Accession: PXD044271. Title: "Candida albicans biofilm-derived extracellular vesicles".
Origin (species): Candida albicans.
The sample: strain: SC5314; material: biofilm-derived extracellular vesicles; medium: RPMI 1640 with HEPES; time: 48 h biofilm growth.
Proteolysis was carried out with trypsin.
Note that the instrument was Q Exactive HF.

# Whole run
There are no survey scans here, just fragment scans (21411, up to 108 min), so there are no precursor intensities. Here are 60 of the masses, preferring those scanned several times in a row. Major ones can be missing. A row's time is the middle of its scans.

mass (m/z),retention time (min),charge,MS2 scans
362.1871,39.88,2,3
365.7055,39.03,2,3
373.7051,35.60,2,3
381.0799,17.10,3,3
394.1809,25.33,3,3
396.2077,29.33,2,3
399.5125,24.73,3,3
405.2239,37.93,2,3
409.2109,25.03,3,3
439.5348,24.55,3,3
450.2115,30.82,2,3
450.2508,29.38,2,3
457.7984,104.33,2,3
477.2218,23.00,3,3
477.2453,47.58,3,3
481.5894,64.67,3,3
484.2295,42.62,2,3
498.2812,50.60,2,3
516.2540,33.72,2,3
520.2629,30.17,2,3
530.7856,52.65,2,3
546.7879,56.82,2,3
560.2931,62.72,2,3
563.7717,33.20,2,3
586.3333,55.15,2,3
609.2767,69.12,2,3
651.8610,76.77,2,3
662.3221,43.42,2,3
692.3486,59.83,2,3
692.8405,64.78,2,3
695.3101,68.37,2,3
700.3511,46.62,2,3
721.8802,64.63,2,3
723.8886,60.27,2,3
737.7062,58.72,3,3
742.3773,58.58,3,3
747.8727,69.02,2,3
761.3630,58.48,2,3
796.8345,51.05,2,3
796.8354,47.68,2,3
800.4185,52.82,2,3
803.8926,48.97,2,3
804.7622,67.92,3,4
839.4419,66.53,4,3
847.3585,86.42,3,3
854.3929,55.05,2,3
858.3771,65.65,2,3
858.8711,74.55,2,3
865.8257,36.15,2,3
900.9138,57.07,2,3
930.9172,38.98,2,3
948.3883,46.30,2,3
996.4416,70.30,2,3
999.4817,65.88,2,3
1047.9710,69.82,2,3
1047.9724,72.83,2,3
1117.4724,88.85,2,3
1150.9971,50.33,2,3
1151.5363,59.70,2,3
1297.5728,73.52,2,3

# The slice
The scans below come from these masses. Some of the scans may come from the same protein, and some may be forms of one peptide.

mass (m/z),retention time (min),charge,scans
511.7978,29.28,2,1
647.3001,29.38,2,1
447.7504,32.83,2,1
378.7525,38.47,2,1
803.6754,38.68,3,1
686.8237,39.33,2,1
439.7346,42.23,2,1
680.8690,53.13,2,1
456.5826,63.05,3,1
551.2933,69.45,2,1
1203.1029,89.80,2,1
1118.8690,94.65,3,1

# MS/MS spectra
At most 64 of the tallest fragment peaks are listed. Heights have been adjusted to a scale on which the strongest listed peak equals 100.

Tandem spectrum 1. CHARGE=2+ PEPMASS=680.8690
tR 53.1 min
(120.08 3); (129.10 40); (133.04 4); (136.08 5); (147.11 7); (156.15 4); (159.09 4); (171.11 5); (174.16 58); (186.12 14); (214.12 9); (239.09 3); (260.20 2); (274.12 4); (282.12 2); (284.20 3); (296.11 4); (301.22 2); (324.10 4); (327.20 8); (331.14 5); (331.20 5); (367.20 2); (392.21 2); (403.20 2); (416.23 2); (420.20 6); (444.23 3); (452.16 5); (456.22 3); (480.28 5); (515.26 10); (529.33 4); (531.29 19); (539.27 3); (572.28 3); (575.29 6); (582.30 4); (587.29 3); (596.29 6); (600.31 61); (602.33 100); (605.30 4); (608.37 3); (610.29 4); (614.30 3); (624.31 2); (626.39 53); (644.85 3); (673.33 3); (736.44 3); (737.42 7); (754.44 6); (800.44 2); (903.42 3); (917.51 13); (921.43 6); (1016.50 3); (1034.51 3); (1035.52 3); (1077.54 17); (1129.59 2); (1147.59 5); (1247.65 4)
Top hit: IGIC[Carbamidomethyl]YQPPTAIK
Probability correct: 99%
Source protein: Tubulin alpha chain (TUB1, P87066)
Fragment assignments: 147.11 (y1) | 260.20 (y2) | 529.33 (y5) | 626.39 (y6) | 754.44 (y7) | 917.51 (y8) | 1077.54 (y9) | 539.27 (y9^2) | 1247.65 (y11) | 171.11 (b2) | 284.20 (b3) | 444.23 (b4) | 129.10 (y1-H2O) | 608.37 (y6-H2O) | 736.44 (y7-H2O) | 737.42 (y7-NH3) | 416.23 (a4) | 331.14 (int(GIC[Carbamidomethyl])) | 367.20 (int(PPTA)) | 452.16 (int(C[Carbamidomethyl]YQ)) | 480.28 (int(PPTAI)) | 133.04 (imm C(cam)) | 136.08 (imm Y)

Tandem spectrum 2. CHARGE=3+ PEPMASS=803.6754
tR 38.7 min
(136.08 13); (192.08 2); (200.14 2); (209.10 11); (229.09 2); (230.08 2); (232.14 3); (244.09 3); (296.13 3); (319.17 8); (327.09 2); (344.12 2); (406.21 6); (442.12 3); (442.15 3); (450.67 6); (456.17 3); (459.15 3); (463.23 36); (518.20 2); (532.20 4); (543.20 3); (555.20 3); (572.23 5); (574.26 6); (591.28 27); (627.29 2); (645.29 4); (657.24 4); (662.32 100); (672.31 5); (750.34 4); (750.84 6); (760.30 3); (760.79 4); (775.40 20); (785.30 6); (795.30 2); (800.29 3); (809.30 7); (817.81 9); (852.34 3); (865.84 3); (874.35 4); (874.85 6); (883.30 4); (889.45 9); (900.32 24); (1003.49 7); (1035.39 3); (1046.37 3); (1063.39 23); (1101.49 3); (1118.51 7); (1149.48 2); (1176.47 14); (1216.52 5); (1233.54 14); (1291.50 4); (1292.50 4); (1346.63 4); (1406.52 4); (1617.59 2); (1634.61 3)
Top hit: AHSC[Carbamidomethyl]SNQDYLDDNNIAQGSSGR
Probability correct: 99%
Source protein: Non-classical export protein 102 (NCE102, Q5ANE3)
Fragment assignments: 232.14 (y2) | 319.17 (y3) | 406.21 (y4) | 463.23 (y5) | 591.28 (y6) | 662.32 (y7) | 775.40 (y8) | 889.45 (y9) | 1003.49 (y10) | 1118.51 (y11) | 1233.54 (y12) | 1346.63 (y13) | 209.10 (b2) | 296.13 (b3) | 456.17 (b4) | 543.20 (b5) | 657.24 (b6) | 785.30 (b7) | 900.32 (b8) | 450.67 (b8^2) | 1063.39 (b9) | 532.20 (b9^2) | 1176.47 (b10) | 1291.50 (b11) | 1406.52 (b12) | 760.79 (b13^2) | 1634.61 (b14) | 817.81 (b14^2) | 874.35 (b15^2) | 574.26 (y6-NH3) | 645.29 (y7-NH3) | 1101.49 (y11-NH3) | 1216.52 (y12-NH3) | 883.30 (b8-NH3) | 442.15 (b8-NH3^2) | 1046.37 (b9-NH3) | 1617.59 (b14-NH3) | 809.30 (b14-NH3^2) | 865.84 (b15-NH3^2) | 1035.39 (a9) | 229.09 (int(NN)) | 230.08 (int(DN)) | 244.09 (int(QD)) | 344.12 (int(DNN)) | 459.15 (int(DDNN)) | 136.08 (imm Y) | 874.85 (b15^2 13C) | 1292.50 (b11 13C)

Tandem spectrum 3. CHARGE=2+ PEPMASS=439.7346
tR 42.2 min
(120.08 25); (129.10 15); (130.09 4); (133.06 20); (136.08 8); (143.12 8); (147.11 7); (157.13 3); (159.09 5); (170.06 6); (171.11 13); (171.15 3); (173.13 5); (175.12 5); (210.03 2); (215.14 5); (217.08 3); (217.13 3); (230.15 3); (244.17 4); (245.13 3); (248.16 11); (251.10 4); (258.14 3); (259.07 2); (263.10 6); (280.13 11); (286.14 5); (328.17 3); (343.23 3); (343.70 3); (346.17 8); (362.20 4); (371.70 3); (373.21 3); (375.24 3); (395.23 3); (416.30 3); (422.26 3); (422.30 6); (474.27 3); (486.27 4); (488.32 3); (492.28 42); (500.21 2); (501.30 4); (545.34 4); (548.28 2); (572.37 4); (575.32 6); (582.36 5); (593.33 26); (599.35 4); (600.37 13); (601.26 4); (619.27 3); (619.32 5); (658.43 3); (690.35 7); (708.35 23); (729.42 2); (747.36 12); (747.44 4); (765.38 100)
Top hit: LGDTPFTK
Probability correct: 99%
Source protein: Exportin (CRM1, A0A1D8PRR9)
Fragment assignments: 147.11 (y1) | 248.16 (y2) | 395.23 (y3) | 492.28 (y4) | 593.33 (y5) | 708.35 (y6) | 765.38 (y7) | 171.11 (b2) | 286.14 (b3) | 129.10 (y1-H2O) | 130.09 (y1-NH3) | 230.15 (y2-H2O) | 474.27 (y4-H2O) | 575.32 (y5-H2O) | 690.35 (y6-H2O) | 747.36 (y7-H2O) | 143.12 (a2) | 258.14 (a3) | 217.08 (int(DT)) | 217.13 (int(PF-CO)) | 245.13 (int(PF)) | 328.17 (int(TPF-H2O)) | 346.17 (int(TPF)) | 120.08 (imm F)

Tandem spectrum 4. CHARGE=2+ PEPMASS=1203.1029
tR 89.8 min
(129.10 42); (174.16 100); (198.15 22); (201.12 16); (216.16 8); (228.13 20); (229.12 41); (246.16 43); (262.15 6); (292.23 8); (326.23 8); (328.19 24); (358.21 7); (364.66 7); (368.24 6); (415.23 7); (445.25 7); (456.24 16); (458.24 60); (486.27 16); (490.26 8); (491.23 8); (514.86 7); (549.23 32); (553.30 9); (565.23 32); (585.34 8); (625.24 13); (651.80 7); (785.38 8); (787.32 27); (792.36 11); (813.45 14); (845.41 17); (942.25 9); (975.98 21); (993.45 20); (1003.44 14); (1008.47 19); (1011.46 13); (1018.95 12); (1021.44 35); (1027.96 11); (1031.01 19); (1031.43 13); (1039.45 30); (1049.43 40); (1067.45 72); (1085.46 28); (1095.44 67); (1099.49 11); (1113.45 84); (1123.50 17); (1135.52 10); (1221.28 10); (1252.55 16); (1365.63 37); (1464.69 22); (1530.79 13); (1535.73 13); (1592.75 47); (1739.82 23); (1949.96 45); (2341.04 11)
Top hit: DLVQPLFGAVLEDYSSNVPDAR
Probability correct: 99%
Source protein: Exportin (CRM1, A0A1D8PRR9)
Fragment assignments: 246.16 (y2) | 458.24 (y4) | 845.41 (y8) | 1008.47 (y9) | 1123.50 (y10) | 1252.55 (y11) | 1365.63 (y12) | 1464.69 (y13) | 1535.73 (y14) | 1592.75 (y15) | 1739.82 (y16) | 1949.96 (y18) | 229.12 (b2) | 328.19 (b3) | 456.24 (b4) | 553.30 (b5) | 813.45 (b7) | 1031.01 (y19-NH3^2) | 201.12 (a2) | 228.13 (int(GAV)) | 358.21 (int(PLF)) | 415.23 (int(PLFG)) | 486.27 (int(QPLF)) | 585.34 (int(PLFGAV))

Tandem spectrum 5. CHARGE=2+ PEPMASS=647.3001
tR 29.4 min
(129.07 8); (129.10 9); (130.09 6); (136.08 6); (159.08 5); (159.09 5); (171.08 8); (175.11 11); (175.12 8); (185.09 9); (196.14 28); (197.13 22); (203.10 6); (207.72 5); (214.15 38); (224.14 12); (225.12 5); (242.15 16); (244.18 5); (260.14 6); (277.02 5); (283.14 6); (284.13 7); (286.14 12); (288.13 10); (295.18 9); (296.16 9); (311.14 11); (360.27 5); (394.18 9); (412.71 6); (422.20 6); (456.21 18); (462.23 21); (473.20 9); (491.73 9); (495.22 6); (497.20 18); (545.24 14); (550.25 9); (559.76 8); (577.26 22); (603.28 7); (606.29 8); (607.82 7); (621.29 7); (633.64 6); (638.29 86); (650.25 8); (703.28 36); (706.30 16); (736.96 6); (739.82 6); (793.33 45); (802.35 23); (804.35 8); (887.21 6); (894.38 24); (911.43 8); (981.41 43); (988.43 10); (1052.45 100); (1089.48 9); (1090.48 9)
Top hit: QIASTSEDATDR
Probability correct: 99%
Source protein: S-adenosylmethionine permease GAP4 (GAP4, Q59WB3)
Fragment assignments: 175.12 (y1) | 462.23 (y4) | 577.26 (y5) | 706.30 (y6) | 793.33 (y7) | 894.38 (y8) | 981.41 (y9) | 1052.45 (y10) | 242.15 (b2) | 224.14 (b2-H2O) | 225.12 (b2-NH3) | 295.18 (b3-H2O) | 296.16 (b3-NH3) | 214.15 (a2) | 638.29 (p-H2O^2) | 159.08 (int(AS))

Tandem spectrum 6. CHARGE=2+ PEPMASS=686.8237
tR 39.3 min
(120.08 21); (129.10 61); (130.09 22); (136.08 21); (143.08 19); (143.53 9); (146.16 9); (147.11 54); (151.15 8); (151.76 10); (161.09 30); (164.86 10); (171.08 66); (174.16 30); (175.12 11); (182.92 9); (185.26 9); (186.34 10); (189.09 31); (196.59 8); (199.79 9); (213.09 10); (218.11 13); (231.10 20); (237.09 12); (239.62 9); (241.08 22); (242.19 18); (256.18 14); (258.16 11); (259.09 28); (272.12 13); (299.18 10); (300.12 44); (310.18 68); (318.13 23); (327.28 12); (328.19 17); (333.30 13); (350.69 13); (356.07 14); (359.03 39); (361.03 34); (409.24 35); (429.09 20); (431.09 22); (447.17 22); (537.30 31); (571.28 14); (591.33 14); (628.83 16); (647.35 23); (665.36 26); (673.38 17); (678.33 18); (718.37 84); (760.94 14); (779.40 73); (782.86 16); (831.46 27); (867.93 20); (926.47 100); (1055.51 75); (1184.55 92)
Top hit: STEEFNQQVYK
Probability correct: 99%
Source protein: Dodecenoyl-CoA isomerase (ECI1, Q5A318)
Fragment assignments: 147.11 (y1) | 310.18 (y2) | 409.24 (y3) | 537.30 (y4) | 665.36 (y5) | 779.40 (y6) | 926.47 (y7) | 1055.51 (y8) | 1184.55 (y9) | 189.09 (b2) | 318.13 (b3) | 447.17 (b4) | 129.10 (y1-H2O) | 130.09 (y1-NH3) | 171.08 (b2-H2O) | 300.12 (b3-H2O) | 161.09 (a2) | 213.09 (int(TE-H2O)) | 231.10 (int(TE)) | 241.08 (int(EE-H2O)) | 259.09 (int(EE)) | 120.08 (imm F) | 136.08 (imm Y)

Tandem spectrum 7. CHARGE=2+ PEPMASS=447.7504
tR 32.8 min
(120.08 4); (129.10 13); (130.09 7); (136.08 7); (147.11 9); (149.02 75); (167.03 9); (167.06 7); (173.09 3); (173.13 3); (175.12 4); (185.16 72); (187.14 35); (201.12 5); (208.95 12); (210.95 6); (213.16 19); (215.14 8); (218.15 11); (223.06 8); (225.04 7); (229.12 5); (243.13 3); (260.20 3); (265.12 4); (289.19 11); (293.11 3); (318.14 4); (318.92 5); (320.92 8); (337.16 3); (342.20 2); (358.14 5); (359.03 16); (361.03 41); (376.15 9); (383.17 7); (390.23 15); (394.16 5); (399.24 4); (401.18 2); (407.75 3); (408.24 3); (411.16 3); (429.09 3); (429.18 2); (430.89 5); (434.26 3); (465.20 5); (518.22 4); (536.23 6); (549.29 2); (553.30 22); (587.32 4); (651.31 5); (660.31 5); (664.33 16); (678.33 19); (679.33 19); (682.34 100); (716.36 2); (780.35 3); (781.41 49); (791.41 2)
Top hit: IVEYTAAK
Probability correct: 99%
Source protein: Rab family GTPase (YPT1, Q5AI00)
Fragment assignments: 147.11 (y1) | 218.15 (y2) | 289.19 (y3) | 390.23 (y4) | 553.30 (y5) | 682.34 (y6) | 781.41 (y7) | 213.16 (b2) | 342.20 (b3) | 129.10 (y1-H2O) | 130.09 (y1-NH3) | 201.12 (y2-NH3) | 664.33 (y6-H2O) | 185.16 (a2) | 173.09 (int(TA)) | 229.12 (int(VE)) | 265.12 (int(YT)) | 293.11 (int(EY)) | 376.15 (int(EYT-H2O)) | 394.16 (int(EYT)) | 465.20 (int(EYTA)) | 136.08 (imm Y)

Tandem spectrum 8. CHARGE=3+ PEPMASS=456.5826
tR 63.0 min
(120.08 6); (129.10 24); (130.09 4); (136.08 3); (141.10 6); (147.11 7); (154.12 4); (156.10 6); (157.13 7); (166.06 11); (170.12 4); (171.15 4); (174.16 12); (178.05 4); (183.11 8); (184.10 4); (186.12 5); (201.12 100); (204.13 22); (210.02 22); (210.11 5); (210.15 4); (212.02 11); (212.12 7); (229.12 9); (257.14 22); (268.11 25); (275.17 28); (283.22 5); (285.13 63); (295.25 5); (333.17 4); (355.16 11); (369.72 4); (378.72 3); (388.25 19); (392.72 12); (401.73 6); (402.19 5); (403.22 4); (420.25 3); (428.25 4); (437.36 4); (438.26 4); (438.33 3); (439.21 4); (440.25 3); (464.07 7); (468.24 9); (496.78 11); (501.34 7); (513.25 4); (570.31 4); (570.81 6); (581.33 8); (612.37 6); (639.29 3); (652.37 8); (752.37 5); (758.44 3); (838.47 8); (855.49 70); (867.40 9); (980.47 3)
Top hit: DLFHPEQLIAGK
Probability correct: 99%
Source protein: Tubulin alpha chain (TUB1, P87066)
Fragment assignments: 147.11 (y1) | 204.13 (y2) | 275.17 (y3) | 388.25 (y4) | 501.34 (y5) | 758.44 (y7) | 855.49 (y8) | 428.25 (y8^2) | 496.78 (y9^2) | 570.31 (y10^2) | 229.12 (b2) | 513.25 (b4) | 867.40 (b7) | 980.47 (b8) | 129.10 (y1-H2O) | 130.09 (y1-NH3) | 186.12 (y2-H2O) | 612.37 (y6-NH3) | 838.47 (y8-NH3) | 201.12 (a2) | 257.14 (int(FH-CO)) | 285.13 (int(FH)) | 355.16 (int(PEQ)) | 468.24 (int(PEQL)) | 581.33 (int(PEQLI)) | 652.37 (int(PEQLIA)) | 120.08 (imm F) | 570.81 (y10^2 13C)

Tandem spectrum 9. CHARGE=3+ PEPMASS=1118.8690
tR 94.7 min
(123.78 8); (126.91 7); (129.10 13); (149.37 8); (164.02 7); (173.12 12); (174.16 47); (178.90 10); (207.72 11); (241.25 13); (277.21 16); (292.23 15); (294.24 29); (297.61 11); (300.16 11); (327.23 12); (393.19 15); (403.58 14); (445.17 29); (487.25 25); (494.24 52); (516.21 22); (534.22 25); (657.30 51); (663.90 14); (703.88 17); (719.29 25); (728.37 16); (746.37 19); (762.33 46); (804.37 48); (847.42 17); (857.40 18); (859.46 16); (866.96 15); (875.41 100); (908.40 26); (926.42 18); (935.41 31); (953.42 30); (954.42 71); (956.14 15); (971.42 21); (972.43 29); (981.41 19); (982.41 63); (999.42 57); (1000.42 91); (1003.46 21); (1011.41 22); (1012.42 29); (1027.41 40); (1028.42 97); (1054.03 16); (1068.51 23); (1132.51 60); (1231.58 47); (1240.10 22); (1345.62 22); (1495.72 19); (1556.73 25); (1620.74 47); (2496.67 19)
Top hit: EFADALDIPFLETSALSSTNVEQAFYTM[Oxidation]AR with an M+1 precursor
Probability correct: 90%
Source protein: Rab family GTPase (YPT1, Q5AI00)
Fragment assignments: 393.19 (y3) | 494.24 (y4) | 657.30 (y5) | 804.37 (y6) | 1003.46 (y8) | 1132.51 (y9) | 1231.58 (y10) | 1345.62 (y11) | 1620.74 (y14) | 1240.10 (y22^2) | 534.22 (b5) | 762.33 (b7) | 875.41 (b8) | 1068.51 (y9-CH4SO) | 1556.73 (y14-CH4SO) | 445.17 (b4-H2O) | 516.21 (b5-H2O) | 857.40 (b8-H2O) | 847.42 (a8) | 300.16 (int(DAL)) | 487.25 (int(PFLE))

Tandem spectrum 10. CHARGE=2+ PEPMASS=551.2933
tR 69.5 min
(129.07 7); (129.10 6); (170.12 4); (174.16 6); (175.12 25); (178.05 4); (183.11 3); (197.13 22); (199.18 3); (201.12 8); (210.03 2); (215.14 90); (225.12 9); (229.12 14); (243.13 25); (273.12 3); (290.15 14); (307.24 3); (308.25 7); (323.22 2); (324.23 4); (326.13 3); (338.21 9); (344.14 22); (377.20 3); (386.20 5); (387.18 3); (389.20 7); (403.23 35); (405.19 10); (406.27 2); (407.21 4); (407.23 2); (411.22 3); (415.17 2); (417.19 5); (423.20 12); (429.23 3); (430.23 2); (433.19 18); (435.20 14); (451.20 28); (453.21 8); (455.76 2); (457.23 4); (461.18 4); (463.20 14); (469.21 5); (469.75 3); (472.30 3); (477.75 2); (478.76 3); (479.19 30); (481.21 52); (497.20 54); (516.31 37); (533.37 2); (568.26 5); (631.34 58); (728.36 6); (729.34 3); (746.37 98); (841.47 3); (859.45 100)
Top hit: EILDDILDR
Probability correct: 99%
Source protein: Tubulin alpha chain (TUB1, P87066)
Fragment assignments: 175.12 (y1) | 290.15 (y2) | 403.23 (y3) | 516.31 (y4) | 631.34 (y5) | 746.37 (y6) | 859.45 (y7) | 430.23 (y7^2) | 243.13 (b2) | 273.12 (y2-NH3) | 386.20 (y3-NH3) | 728.36 (y6-H2O) | 729.34 (y6-NH3) | 225.12 (b2-H2O) | 338.21 (b3-H2O) | 568.26 (b5-H2O) | 215.14 (a2) | 201.12 (int(LD-CO)) | 229.12 (int(LD)) | 344.14 (int(LDD)) | 457.23 (int(ILDD))

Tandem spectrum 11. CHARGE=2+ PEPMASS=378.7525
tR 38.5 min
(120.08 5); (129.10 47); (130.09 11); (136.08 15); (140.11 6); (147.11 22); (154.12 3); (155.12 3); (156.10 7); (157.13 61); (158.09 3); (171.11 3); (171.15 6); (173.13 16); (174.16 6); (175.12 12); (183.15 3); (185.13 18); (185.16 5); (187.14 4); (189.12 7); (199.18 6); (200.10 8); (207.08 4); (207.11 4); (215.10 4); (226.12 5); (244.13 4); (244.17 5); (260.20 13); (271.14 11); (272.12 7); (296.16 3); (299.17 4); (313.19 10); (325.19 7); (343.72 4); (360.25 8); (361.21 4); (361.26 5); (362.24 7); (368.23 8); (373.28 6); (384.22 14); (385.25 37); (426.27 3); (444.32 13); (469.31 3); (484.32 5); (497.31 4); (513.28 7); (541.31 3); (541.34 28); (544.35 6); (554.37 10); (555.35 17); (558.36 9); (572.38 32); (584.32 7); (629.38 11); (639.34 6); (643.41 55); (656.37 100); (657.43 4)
Top hit: LAQALIK
Probability correct: 99%
Source protein: Ftr2p (FTR2, A0A1D8PFV2)
Fragment assignments: 147.11 (y1) | 260.20 (y2) | 373.28 (y3) | 444.32 (y4) | 572.38 (y5) | 643.41 (y6) | 185.13 (b2) | 313.19 (b3) | 384.22 (b4) | 497.31 (b5) | 129.10 (y1-H2O) | 130.09 (y1-NH3) | 555.35 (y5-NH3) | 296.16 (b3-NH3) | 157.13 (a2) | 469.31 (a5) | 271.14 (int(AQA)) | 426.27 (int(QALI))

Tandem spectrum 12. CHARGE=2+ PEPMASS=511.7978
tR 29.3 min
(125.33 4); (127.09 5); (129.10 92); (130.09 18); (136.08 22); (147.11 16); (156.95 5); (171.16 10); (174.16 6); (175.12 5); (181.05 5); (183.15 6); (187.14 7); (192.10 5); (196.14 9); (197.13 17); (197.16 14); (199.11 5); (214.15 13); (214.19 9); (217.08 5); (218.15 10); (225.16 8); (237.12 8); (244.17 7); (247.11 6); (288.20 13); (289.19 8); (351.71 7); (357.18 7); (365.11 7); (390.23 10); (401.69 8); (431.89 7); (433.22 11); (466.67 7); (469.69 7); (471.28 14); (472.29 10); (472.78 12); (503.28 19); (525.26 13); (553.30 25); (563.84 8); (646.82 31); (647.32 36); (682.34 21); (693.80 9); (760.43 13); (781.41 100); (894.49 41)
Against scan 7, this peptide measures about 128.09 Da heavier. Shared peaks include scan 7's y1, y2, y3, y4, y5, y6 and y7.
Top hit: KIVEYTAAK
Probability correct: 99%
Source protein: Rab family GTPase (YPT1, Q5AI00)
Fragment assignments: 147.11 (y1) | 218.15 (y2) | 289.19 (y3) | 390.23 (y4) | 553.30 (y5) | 682.34 (y6) | 781.41 (y7) | 894.49 (y8) | 129.10 (y1-H2O) | 130.09 (y1-NH3) | 225.16 (b2-NH3) | 214.19 (a2) | 503.28 (p-NH3^2) | 136.08 (imm Y)

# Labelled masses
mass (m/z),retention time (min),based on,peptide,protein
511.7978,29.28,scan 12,KIVEYTAAK,YPT1
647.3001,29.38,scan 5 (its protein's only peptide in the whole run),QIASTSEDATDR,GAP4 (rests on one peptide)
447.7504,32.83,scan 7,IVEYTAAK,YPT1
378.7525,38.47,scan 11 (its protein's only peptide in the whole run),LAQALIK,FTR2 (rests on one peptide)
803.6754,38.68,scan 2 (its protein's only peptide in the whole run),AHSC[Carbamidomethyl]SNQDYLDDNNIAQGSSGR,NCE102 (rests on one peptide)
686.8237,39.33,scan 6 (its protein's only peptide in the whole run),STEEFNQQVYK,ECI1 (rests on one peptide)
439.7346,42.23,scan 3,LGDTPFTK,CRM1
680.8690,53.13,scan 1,IGIC[Carbamidomethyl]YQPPTAIK,TUB1
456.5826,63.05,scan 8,DLFHPEQLIAGK,TUB1
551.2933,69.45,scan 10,EILDDILDR,TUB1
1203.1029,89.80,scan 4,DLVQPLFGAVLEDYSSNVPDAR,CRM1
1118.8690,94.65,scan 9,EFADALDIPFLETSALSSTNVEQAFYTM[Oxidation]AR with an M+1 precursor,YPT1

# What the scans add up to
- Scans 1, 8 and 10: 3 peptides of Tubulin alpha chain (TUB1, P87066). These scans cover residues 86-97, 114-122 and 354-365 of its 448 residues.
- Scans 3 and 4: 2 peptides of Exportin (CRM1, A0A1D8PRR9). These scans cover residues 780-801 and 912-919 of its 1079 residues.
- Scans 7, 9 and 12: 3 peptides of Rab family GTPase (YPT1, Q5AI00). These scans cover residues 129-167 of its 207 residues.